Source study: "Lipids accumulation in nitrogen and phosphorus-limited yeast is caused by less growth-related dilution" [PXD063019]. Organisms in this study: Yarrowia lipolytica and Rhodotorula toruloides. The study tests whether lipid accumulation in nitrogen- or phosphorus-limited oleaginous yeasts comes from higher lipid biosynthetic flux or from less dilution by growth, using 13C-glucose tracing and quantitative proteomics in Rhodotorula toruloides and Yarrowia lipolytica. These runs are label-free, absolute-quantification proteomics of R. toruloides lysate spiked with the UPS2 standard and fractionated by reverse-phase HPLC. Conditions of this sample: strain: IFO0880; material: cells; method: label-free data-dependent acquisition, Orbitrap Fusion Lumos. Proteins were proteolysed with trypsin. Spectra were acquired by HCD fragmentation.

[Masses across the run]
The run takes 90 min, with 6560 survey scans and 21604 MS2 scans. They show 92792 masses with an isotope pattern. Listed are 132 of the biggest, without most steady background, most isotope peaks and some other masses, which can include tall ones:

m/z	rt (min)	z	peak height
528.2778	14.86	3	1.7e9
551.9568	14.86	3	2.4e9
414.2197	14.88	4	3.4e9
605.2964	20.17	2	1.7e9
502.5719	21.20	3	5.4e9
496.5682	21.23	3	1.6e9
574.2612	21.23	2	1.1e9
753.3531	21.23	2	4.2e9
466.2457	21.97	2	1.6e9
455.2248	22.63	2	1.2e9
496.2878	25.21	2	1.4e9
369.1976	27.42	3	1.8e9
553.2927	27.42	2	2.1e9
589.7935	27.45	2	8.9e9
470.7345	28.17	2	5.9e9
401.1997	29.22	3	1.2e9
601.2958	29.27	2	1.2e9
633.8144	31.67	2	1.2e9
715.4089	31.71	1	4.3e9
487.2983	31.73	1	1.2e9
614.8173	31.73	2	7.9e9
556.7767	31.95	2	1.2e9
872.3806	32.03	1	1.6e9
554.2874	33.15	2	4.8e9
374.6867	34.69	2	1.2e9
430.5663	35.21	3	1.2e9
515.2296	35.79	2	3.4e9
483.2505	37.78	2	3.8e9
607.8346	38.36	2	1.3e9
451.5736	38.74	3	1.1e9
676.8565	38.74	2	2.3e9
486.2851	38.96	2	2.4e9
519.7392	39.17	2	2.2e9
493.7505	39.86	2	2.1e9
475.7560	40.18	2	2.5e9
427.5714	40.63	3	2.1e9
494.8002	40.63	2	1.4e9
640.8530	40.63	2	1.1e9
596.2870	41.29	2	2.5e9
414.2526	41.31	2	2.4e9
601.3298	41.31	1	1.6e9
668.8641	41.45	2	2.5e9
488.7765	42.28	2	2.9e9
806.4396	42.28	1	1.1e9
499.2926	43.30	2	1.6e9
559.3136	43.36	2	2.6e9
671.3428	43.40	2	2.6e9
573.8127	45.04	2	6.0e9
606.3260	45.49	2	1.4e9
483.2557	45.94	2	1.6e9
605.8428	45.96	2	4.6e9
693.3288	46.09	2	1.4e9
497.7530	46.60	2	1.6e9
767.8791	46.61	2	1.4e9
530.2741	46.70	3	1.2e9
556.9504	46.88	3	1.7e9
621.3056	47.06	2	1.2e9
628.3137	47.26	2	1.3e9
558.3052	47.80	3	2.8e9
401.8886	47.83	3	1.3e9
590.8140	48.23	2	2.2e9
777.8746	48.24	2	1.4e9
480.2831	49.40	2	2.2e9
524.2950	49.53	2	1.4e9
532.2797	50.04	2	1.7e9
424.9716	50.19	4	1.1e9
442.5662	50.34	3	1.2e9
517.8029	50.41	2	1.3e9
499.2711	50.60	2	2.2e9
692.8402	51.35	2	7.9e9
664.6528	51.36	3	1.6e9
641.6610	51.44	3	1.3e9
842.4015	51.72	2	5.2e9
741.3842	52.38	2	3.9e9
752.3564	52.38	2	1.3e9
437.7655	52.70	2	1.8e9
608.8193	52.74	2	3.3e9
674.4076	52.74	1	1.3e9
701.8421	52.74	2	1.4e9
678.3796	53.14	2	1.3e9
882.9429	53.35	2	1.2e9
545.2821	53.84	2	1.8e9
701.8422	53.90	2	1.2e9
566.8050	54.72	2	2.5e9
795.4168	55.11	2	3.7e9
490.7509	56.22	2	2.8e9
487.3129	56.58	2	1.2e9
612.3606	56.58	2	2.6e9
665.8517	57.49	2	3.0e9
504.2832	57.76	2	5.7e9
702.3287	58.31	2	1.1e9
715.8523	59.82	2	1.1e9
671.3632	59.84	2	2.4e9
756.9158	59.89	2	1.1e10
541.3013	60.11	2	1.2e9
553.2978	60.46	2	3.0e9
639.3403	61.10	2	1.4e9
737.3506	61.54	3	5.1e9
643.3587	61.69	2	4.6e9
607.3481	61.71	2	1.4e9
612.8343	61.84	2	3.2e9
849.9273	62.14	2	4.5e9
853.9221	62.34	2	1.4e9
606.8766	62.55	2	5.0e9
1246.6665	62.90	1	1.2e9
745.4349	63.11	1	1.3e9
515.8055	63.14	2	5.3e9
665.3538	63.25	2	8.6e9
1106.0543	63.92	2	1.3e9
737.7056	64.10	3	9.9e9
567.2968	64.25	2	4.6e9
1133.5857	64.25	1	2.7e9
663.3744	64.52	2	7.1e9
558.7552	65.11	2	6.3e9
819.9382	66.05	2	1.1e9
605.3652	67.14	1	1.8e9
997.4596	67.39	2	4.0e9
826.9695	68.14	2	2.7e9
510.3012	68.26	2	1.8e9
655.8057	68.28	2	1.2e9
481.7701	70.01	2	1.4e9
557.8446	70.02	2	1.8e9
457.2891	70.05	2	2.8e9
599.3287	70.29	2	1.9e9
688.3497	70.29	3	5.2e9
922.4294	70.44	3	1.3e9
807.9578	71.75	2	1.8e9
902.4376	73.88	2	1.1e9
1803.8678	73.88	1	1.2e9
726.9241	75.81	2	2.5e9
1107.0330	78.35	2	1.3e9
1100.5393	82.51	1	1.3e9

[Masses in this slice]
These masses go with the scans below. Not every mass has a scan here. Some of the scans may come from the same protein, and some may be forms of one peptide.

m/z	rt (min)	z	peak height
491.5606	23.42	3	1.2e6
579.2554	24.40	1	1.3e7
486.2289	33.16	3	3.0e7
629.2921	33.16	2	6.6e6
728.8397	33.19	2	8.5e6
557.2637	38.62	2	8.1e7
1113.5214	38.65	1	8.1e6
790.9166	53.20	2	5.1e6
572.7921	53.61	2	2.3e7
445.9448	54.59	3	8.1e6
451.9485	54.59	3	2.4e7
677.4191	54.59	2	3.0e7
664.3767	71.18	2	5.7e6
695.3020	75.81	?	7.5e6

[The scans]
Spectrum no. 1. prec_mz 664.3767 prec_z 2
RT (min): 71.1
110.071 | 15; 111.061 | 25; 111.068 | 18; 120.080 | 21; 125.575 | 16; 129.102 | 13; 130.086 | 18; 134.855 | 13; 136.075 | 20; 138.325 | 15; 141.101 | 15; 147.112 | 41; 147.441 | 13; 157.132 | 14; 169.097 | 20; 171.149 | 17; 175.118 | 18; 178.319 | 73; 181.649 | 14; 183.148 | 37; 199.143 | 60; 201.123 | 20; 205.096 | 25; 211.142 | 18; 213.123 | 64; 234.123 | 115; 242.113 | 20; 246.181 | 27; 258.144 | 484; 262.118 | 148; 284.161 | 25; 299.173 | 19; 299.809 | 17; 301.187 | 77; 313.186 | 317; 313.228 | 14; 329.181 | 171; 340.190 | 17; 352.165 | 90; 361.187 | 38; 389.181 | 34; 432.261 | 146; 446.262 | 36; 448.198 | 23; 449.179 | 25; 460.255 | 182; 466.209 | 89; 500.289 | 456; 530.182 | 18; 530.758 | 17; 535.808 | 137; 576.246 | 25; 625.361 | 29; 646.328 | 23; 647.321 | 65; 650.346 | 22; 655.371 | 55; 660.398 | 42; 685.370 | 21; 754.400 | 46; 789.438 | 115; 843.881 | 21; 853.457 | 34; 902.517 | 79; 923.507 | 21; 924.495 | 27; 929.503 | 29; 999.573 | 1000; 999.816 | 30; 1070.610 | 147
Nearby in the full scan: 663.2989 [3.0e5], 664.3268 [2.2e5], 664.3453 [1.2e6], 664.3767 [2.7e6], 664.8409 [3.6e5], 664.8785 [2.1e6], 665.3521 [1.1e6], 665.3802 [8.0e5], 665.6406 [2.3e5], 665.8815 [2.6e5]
Peak identities: 147.112 = y1 +K; 246.181 = y2 +V; 446.262 = y4 +AE; 660.398 = y6 +TL; 789.438 = y7 +E; 902.517 = y8 +I; 999.573 = y9 +P; 500.289 = y9++; 1070.610 = y10 +A; 535.808 = y10++; 258.144 = b3 +SGL; 329.181 = b4 +A; 129.102 = y1-H2O; 130.086 = y1-NH3; 650.346 = b7-H2O; 301.187 = a4; 655.371 = parent-H2O++; 141.101 = int. AP-CO; 169.097 = int. AP; 183.148 = int. PI-CO; 211.142 = int. PI
Call: SGLAPIETLAEVK - secure
From: T-complex protein 1 subunit epsilon (FGENESH: predicted gene_17.4, A0A0K3CS15)

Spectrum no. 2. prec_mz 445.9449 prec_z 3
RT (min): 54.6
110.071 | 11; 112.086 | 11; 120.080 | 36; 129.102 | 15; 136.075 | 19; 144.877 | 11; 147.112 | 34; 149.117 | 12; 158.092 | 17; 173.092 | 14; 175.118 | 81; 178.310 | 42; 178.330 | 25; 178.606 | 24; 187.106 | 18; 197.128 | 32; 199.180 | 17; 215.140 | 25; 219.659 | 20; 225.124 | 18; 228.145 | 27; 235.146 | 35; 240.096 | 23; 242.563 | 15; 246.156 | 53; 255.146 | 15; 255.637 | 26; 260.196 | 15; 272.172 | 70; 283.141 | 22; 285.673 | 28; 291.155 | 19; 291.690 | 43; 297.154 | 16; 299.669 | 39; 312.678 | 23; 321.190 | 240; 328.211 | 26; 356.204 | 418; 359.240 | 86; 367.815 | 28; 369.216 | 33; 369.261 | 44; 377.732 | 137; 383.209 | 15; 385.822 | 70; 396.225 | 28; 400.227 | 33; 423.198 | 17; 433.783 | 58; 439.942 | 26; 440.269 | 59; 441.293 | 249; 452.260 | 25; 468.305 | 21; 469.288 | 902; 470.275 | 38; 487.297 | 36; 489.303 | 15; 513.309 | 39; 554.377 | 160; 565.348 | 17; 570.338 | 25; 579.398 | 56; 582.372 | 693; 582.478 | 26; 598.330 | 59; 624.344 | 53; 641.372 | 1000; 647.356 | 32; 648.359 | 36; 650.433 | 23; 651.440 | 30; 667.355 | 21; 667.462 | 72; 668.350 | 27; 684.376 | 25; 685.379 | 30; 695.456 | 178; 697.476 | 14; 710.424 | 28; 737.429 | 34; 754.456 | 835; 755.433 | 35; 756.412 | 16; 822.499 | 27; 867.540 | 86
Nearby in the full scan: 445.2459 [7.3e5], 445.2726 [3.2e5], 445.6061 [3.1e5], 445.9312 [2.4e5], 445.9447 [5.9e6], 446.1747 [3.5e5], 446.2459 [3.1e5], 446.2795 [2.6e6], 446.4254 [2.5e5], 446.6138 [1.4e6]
Peak identities: 175.118 = y1 +R; 246.156 = y2 +A; 359.240 = y3 +L; 487.297 = y4 +Q; 570.338 = y5 +T(-18.01); 285.673 = y5++; 641.372 = y6 +A; 321.190 = y6++; 754.456 = y7 +L; 377.732 = y7++; 867.540 = y8 +L; 228.145 = b2 +RA; 356.204 = b3 +Q; 178.606 = b3++; 469.288 = b4 +L; 235.146 = b4++; 582.372 = b5 +L; 291.690 = b5++; 695.456 = b6 +L; 158.092 = y1-NH3; 470.275 = y4-NH3; 624.344 = y6-NH3; 312.678 = y6-NH3++; 737.429 = y7-NH3; 369.216 = y7-NH3++; 452.260 = b4-NH3; 565.348 = b5-NH3; 328.211 = a3; 441.293 = a4; 554.377 = a5; 667.462 = a6; 439.942 = parent-H2O+++; 440.269 = parent-NH3+++; 283.141 = int. AT(-18.01)Q; 396.225 = int. LAT(-18.01)Q; 112.086 = immonium R-NH3
Call: RAQLLLAT(-18.01)QLAR - probable
From: T-complex protein 1 subunit epsilon (FGENESH: predicted gene_17.4, A0A0K3CS15)

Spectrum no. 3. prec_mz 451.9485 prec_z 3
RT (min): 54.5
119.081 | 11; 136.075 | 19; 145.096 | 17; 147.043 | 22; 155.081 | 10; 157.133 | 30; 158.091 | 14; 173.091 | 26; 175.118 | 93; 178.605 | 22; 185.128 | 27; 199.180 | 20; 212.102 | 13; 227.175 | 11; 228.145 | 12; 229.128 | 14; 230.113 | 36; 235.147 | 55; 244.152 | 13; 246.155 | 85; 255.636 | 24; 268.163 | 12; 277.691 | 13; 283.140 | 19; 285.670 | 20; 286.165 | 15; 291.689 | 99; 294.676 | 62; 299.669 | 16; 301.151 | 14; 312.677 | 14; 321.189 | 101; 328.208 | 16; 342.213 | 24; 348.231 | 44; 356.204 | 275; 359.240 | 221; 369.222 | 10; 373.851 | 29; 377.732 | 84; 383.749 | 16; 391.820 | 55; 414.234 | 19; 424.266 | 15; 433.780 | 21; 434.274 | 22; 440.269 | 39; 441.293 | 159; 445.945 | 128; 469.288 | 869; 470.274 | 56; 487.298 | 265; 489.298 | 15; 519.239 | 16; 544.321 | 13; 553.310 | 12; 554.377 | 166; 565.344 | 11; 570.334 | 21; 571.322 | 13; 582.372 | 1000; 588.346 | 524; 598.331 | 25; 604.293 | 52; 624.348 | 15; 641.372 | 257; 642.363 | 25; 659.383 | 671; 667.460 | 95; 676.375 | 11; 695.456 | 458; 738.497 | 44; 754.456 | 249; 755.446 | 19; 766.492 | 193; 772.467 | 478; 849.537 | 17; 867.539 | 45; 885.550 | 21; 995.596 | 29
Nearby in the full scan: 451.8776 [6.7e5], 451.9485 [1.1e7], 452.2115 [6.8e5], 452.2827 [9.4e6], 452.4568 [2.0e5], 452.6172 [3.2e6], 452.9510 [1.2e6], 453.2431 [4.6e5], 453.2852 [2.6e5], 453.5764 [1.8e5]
Relative to scan 2, this peptide measures about 18.01 Da heavier. Shared peaks include scan 2's b4++, b5, b5++, b6, y1, y2, y3 and y4. Moved by the same mass, divided by the ion's charge: scan 2's y5 to 588.346, y5++ to 294.676, y6 to 659.383, y7 to 772.467, y8 to 885.550.
Peak identities: 175.118 = y1 +R; 246.155 = y2 +A; 359.240 = y3 +L; 487.298 = y4 +Q; 244.152 = y4++; 588.346 = y5 +T; 294.676 = y5++; 659.383 = y6 +A; 772.467 = y7 +L; 885.550 = y8 +L; 228.145 = b2 +RA; 356.204 = b3 +Q; 178.605 = b3++; 469.288 = b4 +L; 235.147 = b4++; 582.372 = b5 +L; 291.689 = b5++; 695.456 = b6 +L; 348.231 = b6++; 766.492 = b7 +A; 383.749 = b7++; 867.539 = b8 +T; 434.274 = b8++; 995.596 = b9 +Q; 158.091 = y1-NH3; 229.128 = y2-NH3; 342.213 = y3-NH3; 470.274 = y4-NH3; 570.334 = y5-H2O; 571.322 = y5-NH3; 285.670 = y5-H2O++; 286.165 = y5-NH3++; 641.372 = y6-H2O; 321.189 = y6-H2O++; 754.456 = y7-H2O; 755.446 = y7-NH3; 377.732 = y7-H2O++; 565.344 = b5-NH3; 849.537 = b8-H2O; 489.298 = b9-H2O++; 328.208 = a3; 441.293 = a4; 554.377 = a5; 667.460 = a6; 738.497 = a7; 445.945 = parent-H2O+++; 145.096 = int. AT-CO; 155.081 = int. AT-H2O; 157.133 = int. LA-CO; 173.091 = int. AT; 185.128 = int. LA; 199.180 = int. LL-CO; 212.102 = int. TQ-H2O; 227.175 = int. LL; 230.113 = int. TQ; 283.140 = int. ATQ-H2O; 301.151 = int. ATQ; 414.234 = int. LATQ
Call: RAQLLLATQLAR - secure
From: T-complex protein 1 subunit epsilon (FGENESH: predicted gene_17.4, A0A0K3CS15)

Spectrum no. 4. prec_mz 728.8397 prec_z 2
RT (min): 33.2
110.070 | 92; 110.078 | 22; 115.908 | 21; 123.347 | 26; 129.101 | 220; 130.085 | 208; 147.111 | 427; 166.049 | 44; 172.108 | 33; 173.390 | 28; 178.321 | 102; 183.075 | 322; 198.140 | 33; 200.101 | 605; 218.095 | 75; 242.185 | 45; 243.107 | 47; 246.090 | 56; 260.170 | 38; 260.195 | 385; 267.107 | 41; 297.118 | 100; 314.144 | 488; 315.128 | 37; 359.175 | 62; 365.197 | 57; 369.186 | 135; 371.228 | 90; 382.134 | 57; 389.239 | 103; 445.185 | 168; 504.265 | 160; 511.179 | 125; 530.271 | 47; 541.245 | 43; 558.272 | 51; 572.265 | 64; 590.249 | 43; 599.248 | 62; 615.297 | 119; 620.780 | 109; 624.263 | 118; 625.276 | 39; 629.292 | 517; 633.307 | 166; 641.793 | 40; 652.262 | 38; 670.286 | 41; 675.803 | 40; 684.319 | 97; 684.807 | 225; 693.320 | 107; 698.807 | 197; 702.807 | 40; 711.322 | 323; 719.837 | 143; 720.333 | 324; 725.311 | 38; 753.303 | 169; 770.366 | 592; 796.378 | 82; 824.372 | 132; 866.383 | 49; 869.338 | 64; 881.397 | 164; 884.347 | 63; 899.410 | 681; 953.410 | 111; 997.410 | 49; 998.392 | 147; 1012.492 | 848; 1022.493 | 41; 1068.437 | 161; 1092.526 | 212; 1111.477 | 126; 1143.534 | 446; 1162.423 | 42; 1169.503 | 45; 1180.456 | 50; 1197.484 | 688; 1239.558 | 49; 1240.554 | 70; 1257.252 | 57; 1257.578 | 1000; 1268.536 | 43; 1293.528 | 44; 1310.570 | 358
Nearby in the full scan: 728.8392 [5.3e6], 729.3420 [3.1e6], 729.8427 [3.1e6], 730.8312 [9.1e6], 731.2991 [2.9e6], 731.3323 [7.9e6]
Peak identities: 147.111 = y1 +K; 260.195 = y2 +I; 389.239 = y3 +E; 504.265 = y4 +D; 633.307 = y5 +E; 770.366 = y6 +H; 899.410 = y7 +E; 1012.492 = y8 +L; 1143.534 = y9 +M; 572.265 = y9++; 1257.578 = y10 +N; 629.292 = y10++; 693.320 = y11++ +Q; 200.101 = b2 +AQ; 314.144 = b3 +N; 445.185 = b4 +M; 558.272 = b5 +L; 824.372 = b7 +EH; 953.410 = b8 +E; 1068.437 = b9 +D; 1197.484 = b10 +E; 599.248 = b10++; 1310.570 = b11 +I; 129.101 = y1-H2O; 130.085 = y1-NH3; 242.185 = y2-H2O; 371.228 = y3-H2O; 615.297 = y5-H2O; 881.397 = y7-H2O; 1239.558 = y10-H2O; 1240.554 = y10-NH3; 620.780 = y10-NH3++; 684.319 = y11-H2O++; 684.807 = y11-NH3++; 183.075 = b2-NH3; 297.118 = b3-NH3; 541.245 = b5-NH3; 670.286 = b6-NH3; 1180.456 = b10-NH3; 1293.528 = b11-NH3; 172.108 = a2; 530.271 = a5; 796.378 = a7; 719.837 = parent-H2O++; 720.333 = parent-NH3++; 218.095 = int. NM-CO; 243.107 = int. QN; 246.090 = int. NM; 267.107 = int. EH; 359.175 = int. NML; 382.134 = int. HED; 511.179 = int. EHED; 110.070 = immonium H
Call: AQNMLEHEDEIK - secure
From: RNA helicase (Rt10032_c01g0117, A0A511K6Y0)

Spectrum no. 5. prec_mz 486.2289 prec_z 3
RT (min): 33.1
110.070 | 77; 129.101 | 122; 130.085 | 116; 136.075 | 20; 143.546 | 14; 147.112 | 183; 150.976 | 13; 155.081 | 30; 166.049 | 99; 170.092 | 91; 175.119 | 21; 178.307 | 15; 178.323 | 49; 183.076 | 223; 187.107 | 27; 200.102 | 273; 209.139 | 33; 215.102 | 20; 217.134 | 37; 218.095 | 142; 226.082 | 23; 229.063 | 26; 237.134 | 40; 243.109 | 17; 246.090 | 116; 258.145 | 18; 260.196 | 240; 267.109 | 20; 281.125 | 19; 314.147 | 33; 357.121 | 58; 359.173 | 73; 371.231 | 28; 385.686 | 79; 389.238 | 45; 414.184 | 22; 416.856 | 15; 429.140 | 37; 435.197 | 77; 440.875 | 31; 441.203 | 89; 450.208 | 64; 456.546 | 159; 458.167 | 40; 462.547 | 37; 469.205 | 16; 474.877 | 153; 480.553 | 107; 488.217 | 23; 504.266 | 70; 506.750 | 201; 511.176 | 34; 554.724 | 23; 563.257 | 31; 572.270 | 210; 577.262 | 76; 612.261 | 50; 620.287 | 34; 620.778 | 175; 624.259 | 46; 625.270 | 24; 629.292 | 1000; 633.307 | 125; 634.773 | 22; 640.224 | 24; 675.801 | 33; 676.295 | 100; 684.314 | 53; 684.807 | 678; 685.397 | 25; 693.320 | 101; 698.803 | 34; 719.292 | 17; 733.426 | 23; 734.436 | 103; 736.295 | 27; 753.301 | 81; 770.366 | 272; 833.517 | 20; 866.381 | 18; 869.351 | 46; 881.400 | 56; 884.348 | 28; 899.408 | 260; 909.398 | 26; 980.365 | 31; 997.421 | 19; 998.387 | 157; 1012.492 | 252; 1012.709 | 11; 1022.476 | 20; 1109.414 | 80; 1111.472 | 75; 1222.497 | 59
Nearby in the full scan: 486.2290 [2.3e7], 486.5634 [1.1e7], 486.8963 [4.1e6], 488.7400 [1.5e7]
Same neutral mass as scan 4, at another charge and at about the same time. Recurring here: that scan's y4, y5, y6, y7, y8, y9++, y10++ and y11++.
Peak identities: 147.112 = y1 +K; 260.196 = y2 +I; 389.238 = y3 +E; 504.266 = y4 +D; 633.307 = y5 +E; 770.366 = y6 +H; 385.686 = y6++; 899.408 = y7 +E; 450.208 = y7++; 1012.492 = y8 +L; 506.750 = y8++; 572.270 = y9++ +M; 629.292 = y10++ +N; 693.320 = y11++ +Q; 462.547 = y11+++; 200.102 = b2 +AQ; 314.147 = b3 +N; 129.101 = y1-H2O; 130.085 = y1-NH3; 371.231 = y3-H2O; 881.400 = y7-H2O; 441.203 = y7-H2O++; 620.287 = y10-H2O++; 620.778 = y10-NH3++; 684.314 = y11-H2O++; 684.807 = y11-NH3++; 183.076 = b2-NH3; 480.553 = parent-NH3+++; 218.095 = int. NM-CO; 243.109 = int. QN; 246.090 = int. NM; 267.109 = int. EH; 359.173 = int. NML; 488.217 = int. NMLE; 511.176 = int. EHED; 110.070 = immonium H
Call: AQNMLEHEDEIK - secure
From: RNA helicase (Rt10032_c01g0117, A0A511K6Y0)

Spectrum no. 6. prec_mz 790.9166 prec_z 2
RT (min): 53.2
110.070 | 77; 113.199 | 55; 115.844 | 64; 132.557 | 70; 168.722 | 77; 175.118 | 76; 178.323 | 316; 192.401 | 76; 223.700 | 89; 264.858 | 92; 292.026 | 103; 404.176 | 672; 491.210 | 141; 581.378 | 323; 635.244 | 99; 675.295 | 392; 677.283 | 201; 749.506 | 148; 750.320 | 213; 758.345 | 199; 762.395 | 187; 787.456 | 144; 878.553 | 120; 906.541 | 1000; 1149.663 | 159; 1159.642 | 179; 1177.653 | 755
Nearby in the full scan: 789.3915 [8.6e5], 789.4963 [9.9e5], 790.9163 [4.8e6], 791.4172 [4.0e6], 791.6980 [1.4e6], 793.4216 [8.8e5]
Peak identities: 404.176 = y4; 491.210 = y5 +S; 675.295 = y7 +PS; 581.378 = b5; 906.541 = b8 +PVE; 1177.653 = b11 +PSS; 1159.642 = b11-H2O; 1149.663 = a11
Call: RPITLPVEPSSPSSN - probable
From: Vacuolar sorting protein Vps3844 C-terminal domain-containing protein (FGENESH: predicted gene_2.9, A0A0K3C5L4)

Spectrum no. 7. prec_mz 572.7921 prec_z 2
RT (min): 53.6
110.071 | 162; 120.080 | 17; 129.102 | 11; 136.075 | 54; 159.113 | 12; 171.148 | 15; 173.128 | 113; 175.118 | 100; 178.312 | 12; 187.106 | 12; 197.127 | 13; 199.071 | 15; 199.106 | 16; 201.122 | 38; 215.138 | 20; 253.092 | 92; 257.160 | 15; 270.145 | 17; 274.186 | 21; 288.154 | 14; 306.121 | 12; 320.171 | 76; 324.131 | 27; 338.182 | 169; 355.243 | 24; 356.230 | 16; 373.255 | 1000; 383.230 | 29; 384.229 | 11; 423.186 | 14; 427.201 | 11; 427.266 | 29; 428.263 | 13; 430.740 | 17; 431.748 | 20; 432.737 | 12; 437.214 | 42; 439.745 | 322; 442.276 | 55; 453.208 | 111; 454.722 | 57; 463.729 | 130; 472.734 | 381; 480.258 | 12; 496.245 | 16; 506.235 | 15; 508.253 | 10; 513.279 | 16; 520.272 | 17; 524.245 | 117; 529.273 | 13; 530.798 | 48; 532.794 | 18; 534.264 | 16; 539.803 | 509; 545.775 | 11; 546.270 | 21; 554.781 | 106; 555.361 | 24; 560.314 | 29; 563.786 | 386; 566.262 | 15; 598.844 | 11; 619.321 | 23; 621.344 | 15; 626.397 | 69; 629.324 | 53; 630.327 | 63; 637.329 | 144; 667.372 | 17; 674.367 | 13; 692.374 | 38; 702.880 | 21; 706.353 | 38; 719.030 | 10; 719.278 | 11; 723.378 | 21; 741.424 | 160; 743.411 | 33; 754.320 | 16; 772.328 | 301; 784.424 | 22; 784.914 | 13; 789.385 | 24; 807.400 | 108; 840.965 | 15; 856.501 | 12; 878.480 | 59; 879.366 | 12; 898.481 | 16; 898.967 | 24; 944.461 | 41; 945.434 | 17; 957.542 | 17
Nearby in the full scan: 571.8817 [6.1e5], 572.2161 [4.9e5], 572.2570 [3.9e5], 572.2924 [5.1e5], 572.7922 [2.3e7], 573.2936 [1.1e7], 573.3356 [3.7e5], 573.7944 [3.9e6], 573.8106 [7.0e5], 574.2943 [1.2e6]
Peak identities: 175.118 = y1 +R; 274.186 = y2 +V; 373.255 = y3 +V; 524.245 = y4 +C(+47.98); 637.329 = y5 +L; 437.214 = b4; 508.253 = b5 +A; 621.344 = b6 +L; 772.328 = b7 +C(+47.98); 257.160 = y2-NH3; 355.243 = y3-H2O; 356.230 = y3-NH3; 506.235 = y4-H2O; 754.320 = b7-H2O; 427.201 = b8-H2O++; 480.258 = a5; 563.786 = parent-H2O++; 324.131 = int. HDA; 110.071 = immonium H
Call: ALHDALC(+47.98)VVR - favoured; ALHDAIC(+47.98)VVR - outside chance
The I/L forms fit the peaks equally well.
From: T-complex protein 1 subunit epsilon (FGENESH: predicted gene_17.4, A0A0K3CS15)

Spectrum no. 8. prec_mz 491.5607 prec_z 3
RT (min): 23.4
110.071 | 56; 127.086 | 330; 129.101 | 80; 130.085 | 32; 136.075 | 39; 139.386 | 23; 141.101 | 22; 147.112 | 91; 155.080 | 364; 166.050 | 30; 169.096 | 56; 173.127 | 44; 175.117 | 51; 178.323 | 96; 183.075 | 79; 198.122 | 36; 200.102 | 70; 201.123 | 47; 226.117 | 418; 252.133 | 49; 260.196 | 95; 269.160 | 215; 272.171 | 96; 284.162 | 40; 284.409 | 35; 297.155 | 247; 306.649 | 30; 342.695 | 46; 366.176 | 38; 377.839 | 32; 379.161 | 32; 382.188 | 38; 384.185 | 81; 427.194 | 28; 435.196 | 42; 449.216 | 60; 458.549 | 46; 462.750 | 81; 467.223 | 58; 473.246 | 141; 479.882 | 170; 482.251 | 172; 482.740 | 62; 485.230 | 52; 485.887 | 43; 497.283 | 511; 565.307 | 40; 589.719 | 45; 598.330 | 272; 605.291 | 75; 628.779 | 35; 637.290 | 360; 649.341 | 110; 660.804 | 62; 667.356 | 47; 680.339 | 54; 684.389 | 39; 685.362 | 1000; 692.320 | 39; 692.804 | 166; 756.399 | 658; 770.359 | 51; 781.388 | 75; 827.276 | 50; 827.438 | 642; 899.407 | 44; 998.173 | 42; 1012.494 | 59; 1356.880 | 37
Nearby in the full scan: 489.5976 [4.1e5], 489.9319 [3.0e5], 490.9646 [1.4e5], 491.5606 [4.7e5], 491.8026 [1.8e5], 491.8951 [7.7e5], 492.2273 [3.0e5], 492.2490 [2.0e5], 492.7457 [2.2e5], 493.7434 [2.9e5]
Against scan 5, this peptide measures about 16.00 Da heavier. Recurring here: scan 5's b2, y1, y2, y6, y7 and y8. Shifted by that mass, divided by the ion's charge: that scan's y10++ to 637.290.
Peak identities: 147.112 = y1 +K; 260.196 = y2 +I; 770.359 = y6; 899.407 = y7 +E; 1012.494 = y8 +L; 637.290 = y10++ +NM(+15.99); 200.102 = b2 +AQ; 129.101 = y1-H2O; 130.085 = y1-NH3; 605.291 = y10-CH4SO++; 628.779 = y10-NH3++; 692.320 = y11-H2O++; 692.804 = y11-NH3++; 183.075 = b2-NH3; 485.887 = parent-NH3+++; 110.071 = immonium H
Call: AQNM(+15.99)LEHEDEIK - probable
From: RNA helicase (Rt10032_c01g0117, A0A511K6Y0)

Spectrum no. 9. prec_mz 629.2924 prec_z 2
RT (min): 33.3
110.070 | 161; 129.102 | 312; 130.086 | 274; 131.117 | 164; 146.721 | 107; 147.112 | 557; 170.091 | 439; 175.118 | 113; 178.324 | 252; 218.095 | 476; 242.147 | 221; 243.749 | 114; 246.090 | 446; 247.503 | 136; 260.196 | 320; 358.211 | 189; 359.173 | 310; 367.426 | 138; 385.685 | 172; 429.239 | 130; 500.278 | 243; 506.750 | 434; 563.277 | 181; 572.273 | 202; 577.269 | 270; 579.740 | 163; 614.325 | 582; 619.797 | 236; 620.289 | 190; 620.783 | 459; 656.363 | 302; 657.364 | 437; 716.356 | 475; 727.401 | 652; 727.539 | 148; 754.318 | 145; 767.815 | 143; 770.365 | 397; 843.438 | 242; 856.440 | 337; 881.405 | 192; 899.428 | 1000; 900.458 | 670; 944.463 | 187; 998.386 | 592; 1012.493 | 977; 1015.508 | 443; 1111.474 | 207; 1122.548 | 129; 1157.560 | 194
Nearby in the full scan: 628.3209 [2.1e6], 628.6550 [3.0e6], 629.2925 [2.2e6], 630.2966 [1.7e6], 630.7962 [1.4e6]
Against scan 4, the neutral mass is about 199.09 Da lighter. The two peak together, so the shorter may have broken off the longer in the ion source. Shared peaks include scan 4's y1, y2, y6, y8 and y9++. Moved by the same mass: scan 4's b4 to 246.090 (b2 here), b5 to 359.173 (b3 here), b8 to 754.318 (b6 here), b10 to 998.386 (b8 here), b11 to 1111.474 (b9 here).
Peak identities: 147.112 = y1 +K; 260.196 = y2 +I; 770.365 = y6; 385.685 = y6++; 1012.493 = y8 +LE; 506.750 = y8++; 572.273 = y9++ +M; 246.090 = b2 +NM; 359.173 = b3 +L; 754.318 = b6 +EHE; 998.386 = b8 +DE; 1111.474 = b9 +I; 129.102 = y1-H2O; 130.086 = y1-NH3; 881.405 = y7-H2O; 218.095 = a2; 620.289 = parent-H2O++; 620.783 = parent-NH3++; 110.070 = immonium H
Call: NMLEHEDEIK - secure
From: RNA helicase (Rt10032_c01g0117, A0A511K6Y0)

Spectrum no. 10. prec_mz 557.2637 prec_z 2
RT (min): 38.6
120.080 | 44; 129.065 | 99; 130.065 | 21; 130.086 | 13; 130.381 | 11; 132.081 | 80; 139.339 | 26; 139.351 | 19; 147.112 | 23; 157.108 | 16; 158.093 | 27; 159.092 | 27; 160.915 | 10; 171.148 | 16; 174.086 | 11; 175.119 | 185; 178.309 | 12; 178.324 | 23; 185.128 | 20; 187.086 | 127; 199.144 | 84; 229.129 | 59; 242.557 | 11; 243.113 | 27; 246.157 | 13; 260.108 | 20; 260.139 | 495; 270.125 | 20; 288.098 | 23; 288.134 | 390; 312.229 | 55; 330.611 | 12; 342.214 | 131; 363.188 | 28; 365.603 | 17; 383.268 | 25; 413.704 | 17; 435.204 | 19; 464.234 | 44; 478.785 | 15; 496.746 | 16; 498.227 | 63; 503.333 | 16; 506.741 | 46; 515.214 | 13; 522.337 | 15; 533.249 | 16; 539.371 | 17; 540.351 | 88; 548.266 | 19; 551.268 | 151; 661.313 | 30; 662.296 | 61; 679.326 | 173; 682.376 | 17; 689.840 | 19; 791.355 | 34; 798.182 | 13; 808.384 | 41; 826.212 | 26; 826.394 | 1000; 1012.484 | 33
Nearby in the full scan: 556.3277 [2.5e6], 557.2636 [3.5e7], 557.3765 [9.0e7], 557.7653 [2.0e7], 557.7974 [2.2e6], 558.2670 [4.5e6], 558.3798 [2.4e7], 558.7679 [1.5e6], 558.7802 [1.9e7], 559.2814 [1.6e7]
Peak identities: 147.112 = y1 +K; 363.188 = y3 +SE; 464.234 = y4 +T; 551.268 = y5 +S; 679.326 = y6 +Q; 826.394 = y7 +F; 413.704 = y7++; 506.741 = y8++ +W; 288.134 = b2 +TW; 435.204 = b3 +F; 130.086 = y1-NH3; 661.313 = y6-H2O; 662.296 = y6-NH3; 808.384 = y7-H2O; 498.227 = y8-NH3++; 270.125 = b2-H2O; 260.139 = a2; 120.080 = immonium F; 159.092 = immonium W
Call: TWFQSTSEK - secure
From: RNA helicase (Rt10032_c01g0117, A0A511K6Y0)

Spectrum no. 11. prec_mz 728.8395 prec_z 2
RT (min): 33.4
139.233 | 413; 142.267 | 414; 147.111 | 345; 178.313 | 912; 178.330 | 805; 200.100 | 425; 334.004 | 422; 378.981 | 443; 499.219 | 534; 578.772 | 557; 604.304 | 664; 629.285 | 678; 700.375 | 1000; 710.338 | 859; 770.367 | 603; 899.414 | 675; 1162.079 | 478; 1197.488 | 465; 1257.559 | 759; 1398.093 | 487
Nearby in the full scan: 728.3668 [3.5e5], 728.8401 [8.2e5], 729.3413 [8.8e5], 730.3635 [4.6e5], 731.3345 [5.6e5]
Same precursor as scan 4 and at about the same time. The peaks in common include that scan's b2, b10, y1, y6, y7, y10 and y10++.
Peak identities: 147.111 = y1 +K; 770.367 = y6; 899.414 = y7 +E; 1257.559 = y10 +NML; 629.285 = y10++; 200.100 = b2 +AQ; 1197.488 = b10
Call: AQNMLEHEDEIK - probable
From: RNA helicase (Rt10032_c01g0117, A0A511K6Y0)

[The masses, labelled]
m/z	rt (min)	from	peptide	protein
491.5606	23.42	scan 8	AQNM(+15.99)LEHEDEIK	RNA helicase (A0A511K6Y0)
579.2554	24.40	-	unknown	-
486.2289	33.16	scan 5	AQNMLEHEDEIK	RNA helicase (A0A511K6Y0)
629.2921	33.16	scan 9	NMLEHEDEIK	RNA helicase (A0A511K6Y0)
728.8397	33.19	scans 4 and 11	AQNMLEHEDEIK	RNA helicase (A0A511K6Y0)
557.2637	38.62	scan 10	TWFQSTSEK	RNA helicase (A0A511K6Y0)
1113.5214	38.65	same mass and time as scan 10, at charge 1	TWFQSTSEK	RNA helicase (A0A511K6Y0)
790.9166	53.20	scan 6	RPITLPVEPSSPSSN	Vacuolar sorting protein Vps3844 C-terminal domain-containing protein (A0A0K3C5L4)
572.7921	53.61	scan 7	ALHDALC(+47.98)VVR (I or L uncertain)	T-complex protein 1 subunit epsilon (A0A0K3CS15)
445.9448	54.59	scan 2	RAQLLLAT(-18.01)QLAR	T-complex protein 1 subunit epsilon (A0A0K3CS15)
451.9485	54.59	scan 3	RAQLLLATQLAR	T-complex protein 1 subunit epsilon (A0A0K3CS15)
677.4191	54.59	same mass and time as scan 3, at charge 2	RAQLLLATQLAR	T-complex protein 1 subunit epsilon (A0A0K3CS15)
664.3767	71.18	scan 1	SGLAPIETLAEVK	T-complex protein 1 subunit epsilon (A0A0K3CS15)
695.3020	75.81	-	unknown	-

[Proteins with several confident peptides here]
- Scans 1, 2, 3 and 7: 3 peptides of T-complex protein 1 subunit epsilon (FGENESH: predicted gene_17.4, A0A0K3CS15). These scans cover residues 404-413, 469-481 and 520-531 of its 548 residues.
- Scans 4, 5, 8, 9, 10 and 11: 3 peptides of RNA helicase (Rt10032_c01g0117, A0A511K6Y0). These scans cover residues 780-791 and 797-805 of its 1092 residues.